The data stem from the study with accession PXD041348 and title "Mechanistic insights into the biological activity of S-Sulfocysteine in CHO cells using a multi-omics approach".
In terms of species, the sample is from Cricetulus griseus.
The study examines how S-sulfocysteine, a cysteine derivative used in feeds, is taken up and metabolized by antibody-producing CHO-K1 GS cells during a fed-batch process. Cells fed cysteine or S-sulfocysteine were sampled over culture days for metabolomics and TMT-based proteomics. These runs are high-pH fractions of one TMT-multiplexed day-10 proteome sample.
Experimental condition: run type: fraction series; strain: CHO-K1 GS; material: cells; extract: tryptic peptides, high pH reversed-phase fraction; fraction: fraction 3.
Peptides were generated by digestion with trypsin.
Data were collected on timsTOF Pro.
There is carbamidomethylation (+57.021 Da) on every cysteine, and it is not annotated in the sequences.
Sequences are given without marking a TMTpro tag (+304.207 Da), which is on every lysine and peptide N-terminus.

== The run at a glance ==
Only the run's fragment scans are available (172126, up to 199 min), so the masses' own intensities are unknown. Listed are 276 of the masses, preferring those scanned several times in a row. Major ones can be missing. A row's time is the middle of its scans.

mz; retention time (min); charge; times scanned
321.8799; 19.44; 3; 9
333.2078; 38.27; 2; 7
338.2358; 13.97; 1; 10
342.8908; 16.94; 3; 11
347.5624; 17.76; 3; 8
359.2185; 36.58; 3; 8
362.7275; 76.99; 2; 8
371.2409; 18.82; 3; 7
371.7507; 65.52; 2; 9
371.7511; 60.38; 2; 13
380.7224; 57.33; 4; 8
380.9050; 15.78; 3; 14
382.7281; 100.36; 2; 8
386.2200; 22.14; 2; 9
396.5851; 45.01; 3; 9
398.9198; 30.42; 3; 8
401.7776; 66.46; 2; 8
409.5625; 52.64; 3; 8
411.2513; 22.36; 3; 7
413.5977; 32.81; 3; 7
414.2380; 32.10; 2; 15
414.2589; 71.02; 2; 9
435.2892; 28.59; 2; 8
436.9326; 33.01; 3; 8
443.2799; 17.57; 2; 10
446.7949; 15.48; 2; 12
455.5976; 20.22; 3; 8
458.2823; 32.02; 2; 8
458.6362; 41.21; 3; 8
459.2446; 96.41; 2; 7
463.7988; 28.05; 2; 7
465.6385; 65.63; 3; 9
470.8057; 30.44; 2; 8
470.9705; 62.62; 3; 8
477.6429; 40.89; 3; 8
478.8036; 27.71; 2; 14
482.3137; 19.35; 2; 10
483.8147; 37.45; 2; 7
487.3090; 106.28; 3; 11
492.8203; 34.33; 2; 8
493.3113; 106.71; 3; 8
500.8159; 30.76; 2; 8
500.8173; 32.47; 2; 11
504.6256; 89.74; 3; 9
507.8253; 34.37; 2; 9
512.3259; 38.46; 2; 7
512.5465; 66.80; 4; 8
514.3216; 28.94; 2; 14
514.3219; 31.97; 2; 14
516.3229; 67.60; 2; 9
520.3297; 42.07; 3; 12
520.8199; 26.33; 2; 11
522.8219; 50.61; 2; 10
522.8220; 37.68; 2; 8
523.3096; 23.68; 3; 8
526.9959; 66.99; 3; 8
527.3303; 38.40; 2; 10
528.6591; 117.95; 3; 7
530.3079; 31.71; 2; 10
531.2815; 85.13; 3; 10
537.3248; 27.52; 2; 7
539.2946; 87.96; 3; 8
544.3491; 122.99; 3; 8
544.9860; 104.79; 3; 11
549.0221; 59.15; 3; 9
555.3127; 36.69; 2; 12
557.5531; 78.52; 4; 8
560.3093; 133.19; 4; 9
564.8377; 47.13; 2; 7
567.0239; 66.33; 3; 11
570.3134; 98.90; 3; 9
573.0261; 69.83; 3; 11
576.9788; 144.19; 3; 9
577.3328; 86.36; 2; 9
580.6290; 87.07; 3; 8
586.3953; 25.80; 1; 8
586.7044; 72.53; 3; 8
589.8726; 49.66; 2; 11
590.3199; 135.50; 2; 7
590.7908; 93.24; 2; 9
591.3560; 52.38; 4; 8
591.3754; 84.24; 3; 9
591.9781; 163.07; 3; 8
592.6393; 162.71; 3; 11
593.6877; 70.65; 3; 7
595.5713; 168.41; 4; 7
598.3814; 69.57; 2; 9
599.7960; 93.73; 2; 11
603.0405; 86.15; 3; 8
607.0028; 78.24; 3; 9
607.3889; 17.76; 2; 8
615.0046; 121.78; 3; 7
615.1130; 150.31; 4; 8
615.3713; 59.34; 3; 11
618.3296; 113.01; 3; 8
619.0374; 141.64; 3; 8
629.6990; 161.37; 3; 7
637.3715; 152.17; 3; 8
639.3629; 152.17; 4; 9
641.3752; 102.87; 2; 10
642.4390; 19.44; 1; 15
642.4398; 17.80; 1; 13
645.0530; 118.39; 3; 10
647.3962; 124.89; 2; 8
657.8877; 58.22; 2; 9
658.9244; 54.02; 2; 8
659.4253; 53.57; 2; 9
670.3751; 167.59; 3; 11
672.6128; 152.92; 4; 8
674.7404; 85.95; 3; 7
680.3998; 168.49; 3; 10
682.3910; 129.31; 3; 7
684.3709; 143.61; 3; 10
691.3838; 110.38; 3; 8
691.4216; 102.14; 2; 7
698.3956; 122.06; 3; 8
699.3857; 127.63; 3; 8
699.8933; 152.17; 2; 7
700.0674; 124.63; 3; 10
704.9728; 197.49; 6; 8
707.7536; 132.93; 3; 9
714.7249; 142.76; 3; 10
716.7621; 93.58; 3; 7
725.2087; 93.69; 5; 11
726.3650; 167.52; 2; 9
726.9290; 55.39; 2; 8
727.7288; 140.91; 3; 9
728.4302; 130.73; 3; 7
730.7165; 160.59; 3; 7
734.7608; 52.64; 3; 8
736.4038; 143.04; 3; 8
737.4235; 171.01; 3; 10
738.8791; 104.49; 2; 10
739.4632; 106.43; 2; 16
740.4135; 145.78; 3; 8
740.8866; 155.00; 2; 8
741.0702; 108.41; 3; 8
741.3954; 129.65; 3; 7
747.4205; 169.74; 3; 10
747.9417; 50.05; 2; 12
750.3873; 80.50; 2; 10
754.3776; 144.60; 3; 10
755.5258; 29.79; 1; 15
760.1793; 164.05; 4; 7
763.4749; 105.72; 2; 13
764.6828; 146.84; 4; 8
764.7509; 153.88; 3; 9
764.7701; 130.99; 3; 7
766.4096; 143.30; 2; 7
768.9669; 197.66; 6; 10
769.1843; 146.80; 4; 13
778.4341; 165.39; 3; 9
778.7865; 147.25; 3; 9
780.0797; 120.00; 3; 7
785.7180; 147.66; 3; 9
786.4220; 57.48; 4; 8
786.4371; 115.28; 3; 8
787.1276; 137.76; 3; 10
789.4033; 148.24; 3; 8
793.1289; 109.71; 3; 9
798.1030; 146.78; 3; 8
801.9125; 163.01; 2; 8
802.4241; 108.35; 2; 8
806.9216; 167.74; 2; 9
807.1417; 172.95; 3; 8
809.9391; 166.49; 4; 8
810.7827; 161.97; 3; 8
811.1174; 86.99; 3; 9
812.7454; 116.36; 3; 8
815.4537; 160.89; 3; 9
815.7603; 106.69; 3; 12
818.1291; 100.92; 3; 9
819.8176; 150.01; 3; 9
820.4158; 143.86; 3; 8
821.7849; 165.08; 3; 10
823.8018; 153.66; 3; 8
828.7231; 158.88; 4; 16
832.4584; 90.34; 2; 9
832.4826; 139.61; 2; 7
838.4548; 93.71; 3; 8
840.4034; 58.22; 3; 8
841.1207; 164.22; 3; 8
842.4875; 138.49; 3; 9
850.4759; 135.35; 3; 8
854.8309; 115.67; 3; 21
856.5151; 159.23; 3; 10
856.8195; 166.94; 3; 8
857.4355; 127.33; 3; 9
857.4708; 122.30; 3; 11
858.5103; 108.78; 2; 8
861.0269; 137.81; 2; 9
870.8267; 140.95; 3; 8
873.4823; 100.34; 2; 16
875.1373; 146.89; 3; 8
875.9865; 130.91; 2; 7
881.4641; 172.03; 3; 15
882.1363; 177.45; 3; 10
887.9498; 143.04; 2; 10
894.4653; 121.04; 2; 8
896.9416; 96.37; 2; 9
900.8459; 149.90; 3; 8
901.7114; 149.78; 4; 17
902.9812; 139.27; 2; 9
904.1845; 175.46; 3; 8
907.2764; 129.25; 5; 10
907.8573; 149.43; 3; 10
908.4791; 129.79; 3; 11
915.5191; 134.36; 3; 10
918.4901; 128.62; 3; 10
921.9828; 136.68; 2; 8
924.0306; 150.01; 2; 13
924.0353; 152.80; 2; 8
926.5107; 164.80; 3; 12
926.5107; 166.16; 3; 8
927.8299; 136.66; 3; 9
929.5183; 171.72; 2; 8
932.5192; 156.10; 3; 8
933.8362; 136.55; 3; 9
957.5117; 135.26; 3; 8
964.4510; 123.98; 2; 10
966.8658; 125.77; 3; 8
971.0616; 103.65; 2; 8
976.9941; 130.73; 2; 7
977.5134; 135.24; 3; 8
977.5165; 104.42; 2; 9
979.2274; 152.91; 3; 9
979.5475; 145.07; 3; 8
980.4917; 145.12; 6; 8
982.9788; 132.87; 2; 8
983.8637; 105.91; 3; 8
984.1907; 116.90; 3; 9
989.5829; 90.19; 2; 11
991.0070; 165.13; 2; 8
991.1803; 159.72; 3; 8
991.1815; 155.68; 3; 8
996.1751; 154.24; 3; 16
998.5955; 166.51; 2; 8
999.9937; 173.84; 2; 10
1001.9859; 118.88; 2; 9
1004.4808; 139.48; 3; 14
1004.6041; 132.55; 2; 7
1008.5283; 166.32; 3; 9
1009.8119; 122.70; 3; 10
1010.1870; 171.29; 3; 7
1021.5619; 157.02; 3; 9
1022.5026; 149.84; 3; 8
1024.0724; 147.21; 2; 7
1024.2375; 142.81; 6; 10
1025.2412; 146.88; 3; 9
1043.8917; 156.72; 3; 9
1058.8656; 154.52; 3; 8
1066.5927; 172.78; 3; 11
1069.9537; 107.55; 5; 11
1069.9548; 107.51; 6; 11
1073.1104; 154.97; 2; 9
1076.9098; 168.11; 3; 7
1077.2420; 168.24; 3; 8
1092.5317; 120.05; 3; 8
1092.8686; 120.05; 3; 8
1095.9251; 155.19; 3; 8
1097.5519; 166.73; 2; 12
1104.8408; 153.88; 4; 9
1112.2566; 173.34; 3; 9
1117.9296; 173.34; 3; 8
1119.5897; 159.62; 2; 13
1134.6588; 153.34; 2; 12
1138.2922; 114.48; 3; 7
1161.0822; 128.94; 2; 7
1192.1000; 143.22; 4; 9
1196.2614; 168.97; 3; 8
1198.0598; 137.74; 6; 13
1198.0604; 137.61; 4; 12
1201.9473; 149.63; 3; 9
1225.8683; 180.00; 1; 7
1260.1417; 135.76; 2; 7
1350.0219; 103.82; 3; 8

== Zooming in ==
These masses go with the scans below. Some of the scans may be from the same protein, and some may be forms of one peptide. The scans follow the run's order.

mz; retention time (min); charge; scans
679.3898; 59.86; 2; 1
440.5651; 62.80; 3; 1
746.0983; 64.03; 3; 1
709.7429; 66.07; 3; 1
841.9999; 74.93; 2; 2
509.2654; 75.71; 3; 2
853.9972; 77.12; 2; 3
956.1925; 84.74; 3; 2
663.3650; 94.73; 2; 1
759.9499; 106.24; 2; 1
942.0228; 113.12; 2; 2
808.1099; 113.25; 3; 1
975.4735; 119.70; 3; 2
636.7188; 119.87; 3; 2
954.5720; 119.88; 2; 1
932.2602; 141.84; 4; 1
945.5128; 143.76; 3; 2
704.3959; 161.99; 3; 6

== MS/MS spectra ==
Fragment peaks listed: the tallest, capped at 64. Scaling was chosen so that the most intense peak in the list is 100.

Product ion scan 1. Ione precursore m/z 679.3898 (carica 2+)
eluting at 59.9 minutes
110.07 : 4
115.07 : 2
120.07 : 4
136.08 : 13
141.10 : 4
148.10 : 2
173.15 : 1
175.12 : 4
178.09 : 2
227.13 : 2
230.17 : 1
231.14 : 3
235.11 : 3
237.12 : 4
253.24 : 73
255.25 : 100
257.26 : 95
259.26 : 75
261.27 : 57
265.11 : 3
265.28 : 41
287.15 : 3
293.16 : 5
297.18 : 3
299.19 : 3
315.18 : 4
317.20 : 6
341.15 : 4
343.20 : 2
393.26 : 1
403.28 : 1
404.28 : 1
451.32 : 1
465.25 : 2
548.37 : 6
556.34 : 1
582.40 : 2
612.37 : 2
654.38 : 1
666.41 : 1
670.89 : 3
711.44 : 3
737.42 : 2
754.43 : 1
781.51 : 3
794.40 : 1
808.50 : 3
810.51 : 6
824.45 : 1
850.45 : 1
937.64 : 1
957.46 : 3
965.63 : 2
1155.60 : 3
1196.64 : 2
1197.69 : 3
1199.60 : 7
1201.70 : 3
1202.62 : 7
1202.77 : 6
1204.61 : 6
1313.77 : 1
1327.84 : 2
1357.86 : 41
Fragment ions: y1 (451.32) | y4 (666.41) | b1 (465.25) | b5 (850.45) | parent-NH3(2+) (670.89)
Interpretation: CLNASGK 0.40; alternatively something unlisted 0.60
Protein: Integrin alpha-5 (Itga5, A0A061IJ01), if the peptide is right

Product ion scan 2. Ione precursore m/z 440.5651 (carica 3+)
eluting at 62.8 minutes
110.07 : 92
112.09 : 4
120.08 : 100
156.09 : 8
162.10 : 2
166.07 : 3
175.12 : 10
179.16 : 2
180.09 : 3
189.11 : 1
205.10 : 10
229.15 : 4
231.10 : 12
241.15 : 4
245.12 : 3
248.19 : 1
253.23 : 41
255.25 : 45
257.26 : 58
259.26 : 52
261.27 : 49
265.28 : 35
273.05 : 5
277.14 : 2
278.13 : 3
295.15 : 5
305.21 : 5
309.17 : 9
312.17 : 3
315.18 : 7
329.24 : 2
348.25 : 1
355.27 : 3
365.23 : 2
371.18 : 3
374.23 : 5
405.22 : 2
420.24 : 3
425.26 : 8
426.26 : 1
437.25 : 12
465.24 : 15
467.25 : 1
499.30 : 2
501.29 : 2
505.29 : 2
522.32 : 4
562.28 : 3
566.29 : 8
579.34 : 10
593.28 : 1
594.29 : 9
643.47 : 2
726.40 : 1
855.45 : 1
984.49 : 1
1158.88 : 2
Fragment ions: y1 (175.12) | y2 (312.17) | y3 (425.26) | y4 (522.32) | y5 (579.34) | y6 (726.40) | y7 (855.45) | b1 (465.24) | b2 (594.29) | y2-NH3 (295.15) | y4-NH3 (505.29) | a1 (437.25) | a2 (566.29) | imm(H) (110.07) | imm(R-NH3) (112.09) | imm(F) (120.08) | tag ion (305.21)
Interpretation: CEFGPLHR 0.99
Protein: Integrin alpha-5 (Itga5, A0A061IJ01)

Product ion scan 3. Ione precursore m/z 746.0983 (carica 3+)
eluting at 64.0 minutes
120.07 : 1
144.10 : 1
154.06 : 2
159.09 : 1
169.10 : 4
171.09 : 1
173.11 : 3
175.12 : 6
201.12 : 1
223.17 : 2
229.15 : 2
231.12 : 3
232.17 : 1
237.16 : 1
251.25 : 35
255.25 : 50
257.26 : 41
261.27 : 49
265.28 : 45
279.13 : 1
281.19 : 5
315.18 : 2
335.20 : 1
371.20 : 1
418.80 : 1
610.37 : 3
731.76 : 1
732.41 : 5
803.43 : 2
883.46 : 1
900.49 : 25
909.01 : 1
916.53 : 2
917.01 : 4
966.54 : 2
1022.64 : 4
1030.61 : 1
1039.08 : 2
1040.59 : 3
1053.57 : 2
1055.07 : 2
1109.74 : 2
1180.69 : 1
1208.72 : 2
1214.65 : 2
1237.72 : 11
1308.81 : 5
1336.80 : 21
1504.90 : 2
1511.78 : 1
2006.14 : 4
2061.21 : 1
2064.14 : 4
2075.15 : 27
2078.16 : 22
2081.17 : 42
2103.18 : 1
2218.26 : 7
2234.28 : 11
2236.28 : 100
Fragment ions: y1 (175.12) | y6 (732.41) | y7 (803.43) | y8 (900.49) | y11 (1214.65) | y14(2+) (917.01) | b2(2+) (418.80) | b4 (1022.64) | b6 (1237.72) | b7 (1336.80) | b9 (1504.90) | y8-NH3 (883.46) | b6-H2O(2+) (610.37) | b12-H2O(2+) (909.01) | a7 (1308.81) | parent (2236.28)
Interpretation: VKGESQVPATQTVQR 0.99
Protein: A kinase anchor protein 12 (Akap12, A0A8C2MXL0)

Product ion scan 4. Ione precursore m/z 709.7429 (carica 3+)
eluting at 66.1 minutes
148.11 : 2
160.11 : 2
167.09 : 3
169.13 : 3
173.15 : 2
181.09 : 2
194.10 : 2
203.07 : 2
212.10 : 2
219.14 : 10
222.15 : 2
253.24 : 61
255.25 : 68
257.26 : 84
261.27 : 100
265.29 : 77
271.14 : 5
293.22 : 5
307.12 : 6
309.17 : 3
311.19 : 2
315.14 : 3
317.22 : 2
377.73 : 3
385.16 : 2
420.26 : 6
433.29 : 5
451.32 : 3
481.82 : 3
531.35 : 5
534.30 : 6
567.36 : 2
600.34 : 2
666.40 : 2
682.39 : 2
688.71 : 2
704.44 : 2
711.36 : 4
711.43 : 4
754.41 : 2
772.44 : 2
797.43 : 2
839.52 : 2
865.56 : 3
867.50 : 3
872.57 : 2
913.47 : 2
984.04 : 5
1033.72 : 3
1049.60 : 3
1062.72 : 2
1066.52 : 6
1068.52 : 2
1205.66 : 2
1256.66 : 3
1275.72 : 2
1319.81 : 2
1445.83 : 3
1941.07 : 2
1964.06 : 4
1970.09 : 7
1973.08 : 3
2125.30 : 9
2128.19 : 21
Fragment ions: y1 (451.32) | y3 (682.39) | y4 (797.43) | y7 (1066.52) | b3 (865.56) | b3(2+) (433.29) | b4(2+) (481.82) | b5(2+) (531.35) | b9 (1445.83)
Interpretation: GAKPVPGDDCAK 0.55; alternatively something unlisted 0.45
Protein: A kinase anchor protein 12 (Akap12, A0A8C2MXL0), if the peptide is right

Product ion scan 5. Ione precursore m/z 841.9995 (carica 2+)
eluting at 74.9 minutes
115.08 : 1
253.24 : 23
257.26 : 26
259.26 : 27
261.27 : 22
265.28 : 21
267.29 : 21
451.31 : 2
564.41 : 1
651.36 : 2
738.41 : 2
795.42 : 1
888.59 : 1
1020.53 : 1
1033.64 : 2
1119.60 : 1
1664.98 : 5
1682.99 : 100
Fragment ions: y2 (564.41) | y5 (888.59) | b4 (651.36) | b6 (795.42) | b8 (1020.53) | b9 (1119.60) | parent (1682.99)
Interpretation: SSTASGPQVLK 0.90
Protein: Integrin alpha-5 (Itga5, A0A061IJ01)

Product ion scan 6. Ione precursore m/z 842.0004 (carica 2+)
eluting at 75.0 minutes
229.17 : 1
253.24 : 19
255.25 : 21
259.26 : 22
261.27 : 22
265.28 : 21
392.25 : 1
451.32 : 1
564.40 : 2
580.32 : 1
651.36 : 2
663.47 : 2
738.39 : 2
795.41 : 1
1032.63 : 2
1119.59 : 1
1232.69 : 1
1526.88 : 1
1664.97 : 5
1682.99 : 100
The same precursor as scan 5 and at about the same time. Recurring here: that scan's b4, b6, b9 and y2.
Fragment ions: y1 (451.32) | y2 (564.40) | y3 (663.47) | y7 (1032.63) | b3 (580.32) | b4 (651.36) | b5 (738.39) | b6 (795.41) | b9 (1119.59) | b10 (1232.69) | parent (1682.99)
Interpretation: SSTASGPQVLK 0.90
Protein: Integrin alpha-5 (Itga5, A0A061IJ01)

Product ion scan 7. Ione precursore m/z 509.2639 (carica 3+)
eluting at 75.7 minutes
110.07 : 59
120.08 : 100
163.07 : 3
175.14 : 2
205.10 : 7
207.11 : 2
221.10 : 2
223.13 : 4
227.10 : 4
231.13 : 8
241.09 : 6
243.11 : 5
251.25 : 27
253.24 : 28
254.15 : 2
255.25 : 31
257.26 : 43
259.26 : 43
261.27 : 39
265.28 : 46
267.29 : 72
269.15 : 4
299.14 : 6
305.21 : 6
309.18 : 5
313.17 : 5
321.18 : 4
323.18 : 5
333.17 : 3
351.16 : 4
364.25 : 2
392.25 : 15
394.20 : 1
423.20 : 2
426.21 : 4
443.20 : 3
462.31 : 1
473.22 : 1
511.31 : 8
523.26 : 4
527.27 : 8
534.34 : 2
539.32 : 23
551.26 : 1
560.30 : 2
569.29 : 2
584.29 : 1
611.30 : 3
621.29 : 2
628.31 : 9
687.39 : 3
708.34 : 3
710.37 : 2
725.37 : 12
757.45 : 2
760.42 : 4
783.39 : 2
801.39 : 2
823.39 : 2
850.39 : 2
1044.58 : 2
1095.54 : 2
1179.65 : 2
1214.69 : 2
Fragment ions: y4 (527.27) | y5 (628.31) | y6 (725.37) | b1 (392.25) | b2 (539.32) | y6-NH3 (708.34) | b4-H2O (783.39) | a1 (364.25) | a2 (511.31) | internal PTSQH (551.26) | imm(H) (110.07) | imm(F) (120.08) | tag ion (305.21)
Interpretation: SFFDPTSQHR 0.95
Protein: Nuclear-interacting partner of ALK (Zc3hc1, G3GZ63)

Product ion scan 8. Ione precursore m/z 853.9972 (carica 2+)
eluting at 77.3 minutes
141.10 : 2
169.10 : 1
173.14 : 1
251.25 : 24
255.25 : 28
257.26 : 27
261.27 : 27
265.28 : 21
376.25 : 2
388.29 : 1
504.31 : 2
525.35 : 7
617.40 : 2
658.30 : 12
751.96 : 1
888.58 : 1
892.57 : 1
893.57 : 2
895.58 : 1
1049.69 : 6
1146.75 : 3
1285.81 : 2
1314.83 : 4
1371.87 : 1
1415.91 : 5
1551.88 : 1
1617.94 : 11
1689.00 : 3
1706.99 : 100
Fragment ions: y7 (658.30) | b1 (376.25) | b2 (504.31) | b3 (617.40) | b4 (1049.69) | b5 (1146.75) | b7 (1314.83) | b9(2+) (751.96) | b10 (1617.94) | parent (1706.99)
Interpretation: AQLKPPATSDA 0.99
Protein: Integrin alpha-5 (Itga5, A0A061IJ01)

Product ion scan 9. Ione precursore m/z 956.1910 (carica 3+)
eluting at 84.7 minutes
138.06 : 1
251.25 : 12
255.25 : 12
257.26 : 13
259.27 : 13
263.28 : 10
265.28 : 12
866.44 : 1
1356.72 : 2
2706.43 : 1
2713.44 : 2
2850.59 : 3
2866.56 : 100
Fragment ions: parent (2866.56)
Interpretation: NAESPTSPVSGETTSSFKK 0.60; alternatively something unlisted 0.40
Protein: A kinase anchor protein 12 (Akap12, A0A8C2MXL0), if the peptide is right

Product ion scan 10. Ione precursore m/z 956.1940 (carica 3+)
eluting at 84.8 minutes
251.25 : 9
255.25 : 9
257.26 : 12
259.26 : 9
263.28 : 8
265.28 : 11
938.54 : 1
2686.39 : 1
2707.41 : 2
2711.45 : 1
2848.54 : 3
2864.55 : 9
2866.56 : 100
Fragment ions: y12(2+) (938.54) | parent (2866.56)
Interpretation: NAESPTSPVSGETTSSFKK 0.60; alternatively something unlisted 0.40
Protein: A kinase anchor protein 12 (Akap12, A0A8C2MXL0), if the peptide is right

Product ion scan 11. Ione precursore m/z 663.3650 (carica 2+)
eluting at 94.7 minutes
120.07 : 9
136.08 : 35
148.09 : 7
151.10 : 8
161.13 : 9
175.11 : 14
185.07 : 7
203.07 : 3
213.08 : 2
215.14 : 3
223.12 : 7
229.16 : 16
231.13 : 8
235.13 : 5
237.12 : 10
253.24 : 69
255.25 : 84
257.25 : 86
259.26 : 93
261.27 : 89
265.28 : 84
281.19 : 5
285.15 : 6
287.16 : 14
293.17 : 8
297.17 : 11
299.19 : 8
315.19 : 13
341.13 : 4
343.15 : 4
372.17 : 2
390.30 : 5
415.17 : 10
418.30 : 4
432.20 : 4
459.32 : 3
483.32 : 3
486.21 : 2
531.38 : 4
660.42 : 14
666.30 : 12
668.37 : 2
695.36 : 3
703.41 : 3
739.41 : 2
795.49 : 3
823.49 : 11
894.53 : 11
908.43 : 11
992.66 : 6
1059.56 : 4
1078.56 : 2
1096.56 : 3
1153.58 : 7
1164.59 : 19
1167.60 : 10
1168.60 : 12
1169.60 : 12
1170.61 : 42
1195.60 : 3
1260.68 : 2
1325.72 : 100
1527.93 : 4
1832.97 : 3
Fragment ions: y3 (432.20) | y5 (666.30) | y7 (908.43) | b1 (418.30) | b2 (531.38) | b3 (660.42) | b4 (823.49) | b5 (894.53) | y3-NH3 (415.17) | y4-NH3 (486.21) | a1 (390.30) | a4 (795.49) | parent (1325.72) | imm(Y) (136.08)
Interpretation: ILEYAPCR 0.90
Protein: Integrin alpha-5 (Itga5, A0A061IJ01)

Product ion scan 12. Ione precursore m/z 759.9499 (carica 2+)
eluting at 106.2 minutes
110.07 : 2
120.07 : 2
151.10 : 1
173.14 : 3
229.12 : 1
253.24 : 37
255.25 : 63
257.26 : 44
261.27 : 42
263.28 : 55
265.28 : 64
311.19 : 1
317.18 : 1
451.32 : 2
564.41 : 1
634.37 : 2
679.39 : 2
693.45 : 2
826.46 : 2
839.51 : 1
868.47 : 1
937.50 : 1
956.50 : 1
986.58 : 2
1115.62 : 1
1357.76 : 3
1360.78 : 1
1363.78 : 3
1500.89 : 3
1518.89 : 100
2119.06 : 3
Fragment ions: y1 (451.32) | y2 (564.41) | y6 (986.58) | y7 (1115.62) | b3 (634.37) | b5 (868.47) | b6-H2O (937.50) | parent (1518.89)
Interpretation: VETFSSLK 0.90
Protein: Nuclear-interacting partner of ALK (Zc3hc1, G3GZ63)

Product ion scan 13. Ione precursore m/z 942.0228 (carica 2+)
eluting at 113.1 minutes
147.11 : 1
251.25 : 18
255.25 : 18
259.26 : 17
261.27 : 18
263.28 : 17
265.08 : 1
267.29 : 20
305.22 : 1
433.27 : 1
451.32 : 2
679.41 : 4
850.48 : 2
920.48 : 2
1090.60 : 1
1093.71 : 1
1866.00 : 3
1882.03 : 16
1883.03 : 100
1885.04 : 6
Fragment ions: y1 (451.32) | y3 (679.41) | y5 (850.48) | b1 (433.27) | b5 (920.48) | parent (1883.03)
Interpretation: QLVCDLGNPMK 0.90
Protein: Integrin alpha-5 (Itga5, A0A061IJ01)

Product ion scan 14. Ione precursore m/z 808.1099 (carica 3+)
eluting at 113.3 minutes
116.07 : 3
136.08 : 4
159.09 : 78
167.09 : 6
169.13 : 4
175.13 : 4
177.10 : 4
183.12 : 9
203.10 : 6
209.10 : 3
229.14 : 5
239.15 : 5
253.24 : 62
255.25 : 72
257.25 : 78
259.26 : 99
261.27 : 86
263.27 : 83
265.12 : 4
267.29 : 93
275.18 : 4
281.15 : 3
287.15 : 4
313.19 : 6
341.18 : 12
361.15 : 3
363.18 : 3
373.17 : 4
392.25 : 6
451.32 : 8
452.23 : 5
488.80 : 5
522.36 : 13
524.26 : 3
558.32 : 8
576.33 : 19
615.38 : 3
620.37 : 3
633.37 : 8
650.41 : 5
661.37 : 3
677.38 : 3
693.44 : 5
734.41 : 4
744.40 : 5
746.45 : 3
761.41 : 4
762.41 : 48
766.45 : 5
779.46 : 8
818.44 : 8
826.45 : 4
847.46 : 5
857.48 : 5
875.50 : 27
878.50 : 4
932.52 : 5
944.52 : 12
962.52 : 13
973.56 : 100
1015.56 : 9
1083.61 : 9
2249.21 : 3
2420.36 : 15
Fragment ions: y1 (451.32) | y2 (522.36) | y3 (650.41) | y4 (779.46) | y6 (973.56) | b1 (392.25) | b3 (576.33) | b4 (762.41) | b5 (875.50) | b6 (962.52) | b3-H2O (558.32) | b4-H2O (744.40) | b5-H2O (857.48) | b6-H2O (944.52) | b7-H2O (1015.56) | a4 (734.41) | imm(W) (159.09)
Interpretation: SPSWISASVTEPPEQAK 0.99
Protein: A kinase anchor protein 12 (Akap12, A0A8C2MXL0)

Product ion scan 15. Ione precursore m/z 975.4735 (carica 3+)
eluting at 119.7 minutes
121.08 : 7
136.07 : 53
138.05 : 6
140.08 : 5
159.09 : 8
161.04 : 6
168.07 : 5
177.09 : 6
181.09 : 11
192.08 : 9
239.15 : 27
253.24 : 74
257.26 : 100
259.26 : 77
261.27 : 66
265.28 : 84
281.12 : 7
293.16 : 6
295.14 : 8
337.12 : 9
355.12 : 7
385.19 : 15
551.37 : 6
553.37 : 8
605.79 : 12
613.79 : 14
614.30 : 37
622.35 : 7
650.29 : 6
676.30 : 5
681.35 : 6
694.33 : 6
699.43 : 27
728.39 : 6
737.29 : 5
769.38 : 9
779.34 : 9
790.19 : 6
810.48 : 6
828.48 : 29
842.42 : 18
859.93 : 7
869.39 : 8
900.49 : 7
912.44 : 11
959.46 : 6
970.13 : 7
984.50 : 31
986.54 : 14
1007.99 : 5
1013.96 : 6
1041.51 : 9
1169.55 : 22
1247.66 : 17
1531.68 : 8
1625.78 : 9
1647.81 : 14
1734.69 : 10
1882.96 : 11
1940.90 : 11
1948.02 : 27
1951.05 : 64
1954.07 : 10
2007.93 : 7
Fragment ions: y3 (699.43) | y4 (828.48) | y6 (986.54) | y9 (1247.66) | y15 (1940.90) | b5 (842.42) | b7 (984.50) | b8 (1041.51) | y4-H2O (810.48) | b12-H2O (1531.68) | imm(Y) (136.07)
Interpretation: SDFSTAAGQGYCQGGFSAEFTK 0.90
Protein: Integrin alpha-5 (Itga5, A0A061IJ01)

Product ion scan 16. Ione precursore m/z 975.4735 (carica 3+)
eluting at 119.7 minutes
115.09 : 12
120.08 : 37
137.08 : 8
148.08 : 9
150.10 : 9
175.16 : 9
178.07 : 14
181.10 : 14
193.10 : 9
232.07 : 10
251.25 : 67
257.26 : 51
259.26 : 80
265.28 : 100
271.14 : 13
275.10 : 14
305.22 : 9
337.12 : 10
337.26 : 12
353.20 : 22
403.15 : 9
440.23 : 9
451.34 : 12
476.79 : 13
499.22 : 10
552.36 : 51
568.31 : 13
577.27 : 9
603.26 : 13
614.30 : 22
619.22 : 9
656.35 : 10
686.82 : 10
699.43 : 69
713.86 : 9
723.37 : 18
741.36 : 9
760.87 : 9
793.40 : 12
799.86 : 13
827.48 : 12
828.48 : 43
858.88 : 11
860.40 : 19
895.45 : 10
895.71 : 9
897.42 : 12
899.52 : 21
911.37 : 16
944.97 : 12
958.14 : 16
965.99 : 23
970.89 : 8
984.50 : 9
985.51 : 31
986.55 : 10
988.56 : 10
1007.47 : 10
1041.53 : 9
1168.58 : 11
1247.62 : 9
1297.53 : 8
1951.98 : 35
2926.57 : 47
The same precursor as scan 15 and at about the same time. Recurring here: that scan's b7, b8, y3, y4 and y6.
Fragment ions: y2 (552.36) | y3 (699.43) | y4 (828.48) | y5 (899.52) | y6 (986.55) | b4 (741.36) | b7 (984.50) | b8 (1041.53) | b4-H2O (723.37) | b6-H2O (895.45) | imm(F) (120.08)
Interpretation: SDFSTAAGQGYCQGGFSAEFTK 0.90
Protein: Integrin alpha-5 (Itga5, A0A061IJ01)

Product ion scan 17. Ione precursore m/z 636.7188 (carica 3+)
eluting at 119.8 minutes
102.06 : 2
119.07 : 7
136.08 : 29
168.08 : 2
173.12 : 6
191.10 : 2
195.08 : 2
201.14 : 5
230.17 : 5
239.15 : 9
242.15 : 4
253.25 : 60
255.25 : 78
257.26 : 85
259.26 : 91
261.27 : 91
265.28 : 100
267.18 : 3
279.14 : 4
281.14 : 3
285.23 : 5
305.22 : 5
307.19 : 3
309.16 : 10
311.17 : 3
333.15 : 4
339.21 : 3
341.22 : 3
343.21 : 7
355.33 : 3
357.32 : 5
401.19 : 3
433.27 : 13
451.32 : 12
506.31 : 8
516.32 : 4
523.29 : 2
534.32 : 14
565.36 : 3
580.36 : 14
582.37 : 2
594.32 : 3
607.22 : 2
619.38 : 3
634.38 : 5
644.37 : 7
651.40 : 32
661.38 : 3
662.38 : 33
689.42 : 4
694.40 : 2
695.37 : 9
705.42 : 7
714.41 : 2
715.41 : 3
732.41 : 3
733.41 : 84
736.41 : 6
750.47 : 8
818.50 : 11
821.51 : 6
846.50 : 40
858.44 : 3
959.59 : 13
Fragment ions: y1 (451.32) | y2 (580.36) | y3 (651.40) | y4 (750.47) | y5 (821.51) | b1 (433.27) | b2 (534.32) | b3 (662.38) | b4 (733.41) | b5 (846.50) | b6 (959.59) | b3-H2O (644.37) | b4-H2O (715.41) | a3 (634.38) | a4 (705.42) | a5 (818.50) | internal AVA (242.15)
Interpretation: QTQAILQAVAEK 0.99
Protein: A kinase anchor protein 12 (Akap12, A0A8C2MXL0)

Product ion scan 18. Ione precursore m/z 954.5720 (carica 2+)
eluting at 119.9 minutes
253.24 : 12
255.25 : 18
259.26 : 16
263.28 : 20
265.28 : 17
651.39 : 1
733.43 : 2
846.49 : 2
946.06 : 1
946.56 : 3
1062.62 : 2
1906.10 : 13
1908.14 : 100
Same neutral mass as scan 17, at another charge and at about the same time. The peaks in common include scan 17's b4, b5 and y3.
Fragment ions: y3 (651.39) | b4 (733.43) | b5 (846.49) | parent-NH3(2+) (946.06) | parent (1908.14) | parent-NH3(2+) M+1 (946.56)
Interpretation: QTQAILQAVAEK 0.90
Protein: A kinase anchor protein 12 (Akap12, A0A8C2MXL0)

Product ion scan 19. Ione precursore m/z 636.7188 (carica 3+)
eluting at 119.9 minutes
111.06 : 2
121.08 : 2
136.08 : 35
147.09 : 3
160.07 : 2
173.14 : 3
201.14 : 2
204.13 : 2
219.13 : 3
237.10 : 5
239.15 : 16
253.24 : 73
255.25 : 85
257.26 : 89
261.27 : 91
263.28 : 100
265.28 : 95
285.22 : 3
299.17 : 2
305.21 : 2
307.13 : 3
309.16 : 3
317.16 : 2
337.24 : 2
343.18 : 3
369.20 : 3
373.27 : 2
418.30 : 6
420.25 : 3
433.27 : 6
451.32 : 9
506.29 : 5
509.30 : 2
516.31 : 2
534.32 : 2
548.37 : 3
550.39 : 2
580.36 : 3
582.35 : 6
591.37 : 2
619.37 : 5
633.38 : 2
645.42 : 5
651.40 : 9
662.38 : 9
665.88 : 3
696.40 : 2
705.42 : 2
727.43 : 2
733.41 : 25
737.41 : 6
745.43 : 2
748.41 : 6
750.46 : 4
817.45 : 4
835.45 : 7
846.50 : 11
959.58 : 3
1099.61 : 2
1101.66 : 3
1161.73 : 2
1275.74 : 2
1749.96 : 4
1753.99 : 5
The same precursor as scan 17 and at about the same time. Recurring here: scan 17's b3, b4, b5, b6, y1, y2, y3 and y4.
Fragment ions: y1 (451.32) | y2 (580.36) | y3 (651.40) | y4 (750.46) | b1 (433.27) | b2 (534.32) | b3 (662.38) | b4 (733.41) | b5 (846.50) | b6 (959.58) | y3-H2O (633.38) | b2-H2O (516.31) | a4 (705.42) | tag ion (305.21)
Interpretation: QTQAILQAVAEK 0.90
Protein: A kinase anchor protein 12 (Akap12, A0A8C2MXL0)

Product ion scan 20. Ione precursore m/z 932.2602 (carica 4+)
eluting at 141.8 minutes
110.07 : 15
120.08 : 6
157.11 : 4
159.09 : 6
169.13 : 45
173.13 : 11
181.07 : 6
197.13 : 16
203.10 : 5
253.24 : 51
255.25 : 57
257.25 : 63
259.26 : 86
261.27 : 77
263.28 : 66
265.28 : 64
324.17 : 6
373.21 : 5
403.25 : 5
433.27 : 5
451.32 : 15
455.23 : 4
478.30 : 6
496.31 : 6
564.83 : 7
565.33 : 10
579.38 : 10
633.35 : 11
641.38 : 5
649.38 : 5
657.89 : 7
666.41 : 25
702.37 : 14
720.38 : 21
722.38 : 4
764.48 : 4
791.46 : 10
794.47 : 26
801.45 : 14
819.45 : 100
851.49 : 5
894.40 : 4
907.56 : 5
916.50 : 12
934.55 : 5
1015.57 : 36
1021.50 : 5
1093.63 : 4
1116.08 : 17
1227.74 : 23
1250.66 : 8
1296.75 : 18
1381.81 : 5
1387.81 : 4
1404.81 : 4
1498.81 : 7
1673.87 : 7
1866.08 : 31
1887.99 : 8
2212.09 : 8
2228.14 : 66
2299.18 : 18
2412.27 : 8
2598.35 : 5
Fragment ions: y1 (451.32) | y2 (579.38) | y3 (666.41) | y5 (794.47) | y6 (907.56) | y8 (1093.63) | y13 (1673.87) | y15 (1887.99) | y18 (2228.14) | y19 (2299.18) | y20 (2412.27) | y22 (2598.35) | b1 (433.27) | b3 (633.35) | b4 (720.38) | b5 (819.45) | b6 (916.50) | b7 (1015.57) | b9 (1227.74) | y3-NH3 (649.38) | b4-H2O (702.37) | b5-H2O (801.45) | b10-H2O (1296.75) | a5 (791.46) | internal PVIVS (496.31) | imm(H) (110.07)
Interpretation: QAESVPVIVSLAPENTLHSDLQGEIGASQK 0.99
Protein: A kinase anchor protein 12 (Akap12, A0A8C2MXL0)

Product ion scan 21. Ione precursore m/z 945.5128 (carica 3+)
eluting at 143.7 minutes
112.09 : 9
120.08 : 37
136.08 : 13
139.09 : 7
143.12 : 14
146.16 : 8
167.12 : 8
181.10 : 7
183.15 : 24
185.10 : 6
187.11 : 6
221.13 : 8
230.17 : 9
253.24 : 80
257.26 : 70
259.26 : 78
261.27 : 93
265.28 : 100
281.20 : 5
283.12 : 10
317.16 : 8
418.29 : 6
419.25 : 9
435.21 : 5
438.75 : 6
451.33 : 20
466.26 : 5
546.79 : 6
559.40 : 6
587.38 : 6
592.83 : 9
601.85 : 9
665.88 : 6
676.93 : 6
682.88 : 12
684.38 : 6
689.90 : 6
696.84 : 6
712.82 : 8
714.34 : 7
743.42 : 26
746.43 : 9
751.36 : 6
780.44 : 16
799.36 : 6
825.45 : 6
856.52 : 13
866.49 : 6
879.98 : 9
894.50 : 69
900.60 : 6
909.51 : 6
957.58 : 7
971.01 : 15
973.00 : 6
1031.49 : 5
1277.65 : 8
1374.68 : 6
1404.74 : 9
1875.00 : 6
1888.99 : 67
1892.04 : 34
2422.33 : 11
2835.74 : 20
Fragment ions: y1 (451.33) | y3 (743.42) | y4 (856.52) | y5 (957.58) | y15(2+) (971.01) | b1 (419.25) | b4 (780.44) | b5 (894.50) | b10-NH3 (1404.74) | imm(F) (120.08) | imm(Y) (136.08)
Interpretation: NLTFNPPIYGADVNGTLYEK 0.90
Protein: Lysine-specific demethylase 4A (Kdm4a, A0A8C2QG96)

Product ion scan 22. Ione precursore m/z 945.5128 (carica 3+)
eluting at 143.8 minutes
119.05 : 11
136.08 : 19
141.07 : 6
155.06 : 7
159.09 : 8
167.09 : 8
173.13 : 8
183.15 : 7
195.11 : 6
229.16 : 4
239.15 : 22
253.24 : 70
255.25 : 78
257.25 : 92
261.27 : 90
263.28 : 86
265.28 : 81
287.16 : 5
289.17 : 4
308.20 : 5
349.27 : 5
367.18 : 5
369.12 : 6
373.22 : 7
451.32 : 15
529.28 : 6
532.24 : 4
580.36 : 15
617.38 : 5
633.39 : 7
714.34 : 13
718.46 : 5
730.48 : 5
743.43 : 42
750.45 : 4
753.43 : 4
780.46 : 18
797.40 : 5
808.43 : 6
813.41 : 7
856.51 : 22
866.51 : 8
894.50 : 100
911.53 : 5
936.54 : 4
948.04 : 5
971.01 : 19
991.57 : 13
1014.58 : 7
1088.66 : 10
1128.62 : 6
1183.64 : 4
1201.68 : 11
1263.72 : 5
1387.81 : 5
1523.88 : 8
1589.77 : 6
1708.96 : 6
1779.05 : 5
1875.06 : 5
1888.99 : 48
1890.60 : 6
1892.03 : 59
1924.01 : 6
The same precursor as scan 21 and at about the same time. The peaks in common include scan 21's b4, b5, y1, y3, y4 and y15(2+).
Fragment ions: y1 (451.32) | y2 (580.36) | y3 (743.43) | y4 (856.51) | y6 (1014.58) | y7 (1128.62) | y15(2+) (971.01) | b3 (633.39) | b4 (780.46) | b5 (894.50) | b8 (1201.68) | y15-NH3 (1924.01) | a5 (866.51) | internal PPI (308.20) | imm(Y) (136.08)
Interpretation: NLTFNPPIYGADVNGTLYEK 0.99
Protein: Lysine-specific demethylase 4A (Kdm4a, A0A8C2QG96)

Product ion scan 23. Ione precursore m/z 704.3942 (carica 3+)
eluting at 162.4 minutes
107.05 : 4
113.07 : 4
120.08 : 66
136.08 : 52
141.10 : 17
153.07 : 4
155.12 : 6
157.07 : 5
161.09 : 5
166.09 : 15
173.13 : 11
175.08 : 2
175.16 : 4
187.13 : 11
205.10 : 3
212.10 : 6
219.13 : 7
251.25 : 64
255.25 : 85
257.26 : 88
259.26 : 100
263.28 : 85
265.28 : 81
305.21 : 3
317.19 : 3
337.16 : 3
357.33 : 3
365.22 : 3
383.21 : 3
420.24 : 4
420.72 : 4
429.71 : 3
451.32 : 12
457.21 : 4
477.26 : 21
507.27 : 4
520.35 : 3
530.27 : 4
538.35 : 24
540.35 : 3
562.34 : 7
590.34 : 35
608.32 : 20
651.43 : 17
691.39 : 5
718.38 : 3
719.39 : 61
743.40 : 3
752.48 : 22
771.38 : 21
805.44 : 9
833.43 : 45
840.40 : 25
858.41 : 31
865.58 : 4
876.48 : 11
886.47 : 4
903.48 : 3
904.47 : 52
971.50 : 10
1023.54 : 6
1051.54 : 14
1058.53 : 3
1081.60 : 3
Fragment ions: no assignments
Interpretation: none found

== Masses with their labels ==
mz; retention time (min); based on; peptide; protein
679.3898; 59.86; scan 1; CLNASGK (only a guess); Itga5, if the peptide is right
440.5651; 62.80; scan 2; CEFGPLHR; Itga5
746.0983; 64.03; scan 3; VKGESQVPATQTVQR; Akap12
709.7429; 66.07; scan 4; GAKPVPGDDCAK (uncertain); Akap12, if the peptide is right
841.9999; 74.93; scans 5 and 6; SSTASGPQVLK; Itga5
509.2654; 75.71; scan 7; SFFDPTSQHR; Zc3hc1
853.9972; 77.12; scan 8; AQLKPPATSDA; Itga5
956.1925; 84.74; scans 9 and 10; NAESPTSPVSGETTSSFKK (uncertain); Akap12, if the peptide is right
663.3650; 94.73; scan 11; ILEYAPCR; Itga5
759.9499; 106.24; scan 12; VETFSSLK; Zc3hc1
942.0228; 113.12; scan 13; QLVCDLGNPMK; Itga5
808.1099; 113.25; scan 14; SPSWISASVTEPPEQAK; Akap12
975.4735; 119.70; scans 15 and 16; SDFSTAAGQGYCQGGFSAEFTK; Itga5
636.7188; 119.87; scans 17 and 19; QTQAILQAVAEK; Akap12
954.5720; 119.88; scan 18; QTQAILQAVAEK; Akap12
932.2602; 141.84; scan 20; QAESVPVIVSLAPENTLHSDLQGEIGASQK; Akap12
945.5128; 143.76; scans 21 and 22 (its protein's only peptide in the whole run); NLTFNPPIYGADVNGTLYEK; Kdm4a (rests on one peptide)
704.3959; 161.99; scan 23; unassigned; -

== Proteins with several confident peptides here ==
- Scans 2, 5, 6, 8, 11, 13, 15 and 16: 6 peptides of Integrin alpha-5 (Itga5, A0A061IJ01). These scans cover residues 189-218, 731-741, 904-914, 925-932 and 1043-1053 of its 1053 residues. Scan 1 may belong here too.
- Scans 3, 14, 17, 18, 19 and 20: 4 peptides of A kinase anchor protein 12 (Akap12, A0A8C2MXL0). These scans cover residues 891-907, 1018-1044 and 1444-1473 of its 1724 residues. Scans 4, 9 and 10 may belong here too.
- Scans 7 and 12: 2 peptides of Nuclear-interacting partner of ALK (Zc3hc1, G3GZ63). These scans cover residues 82-89 and 416-425 of its 501 residues.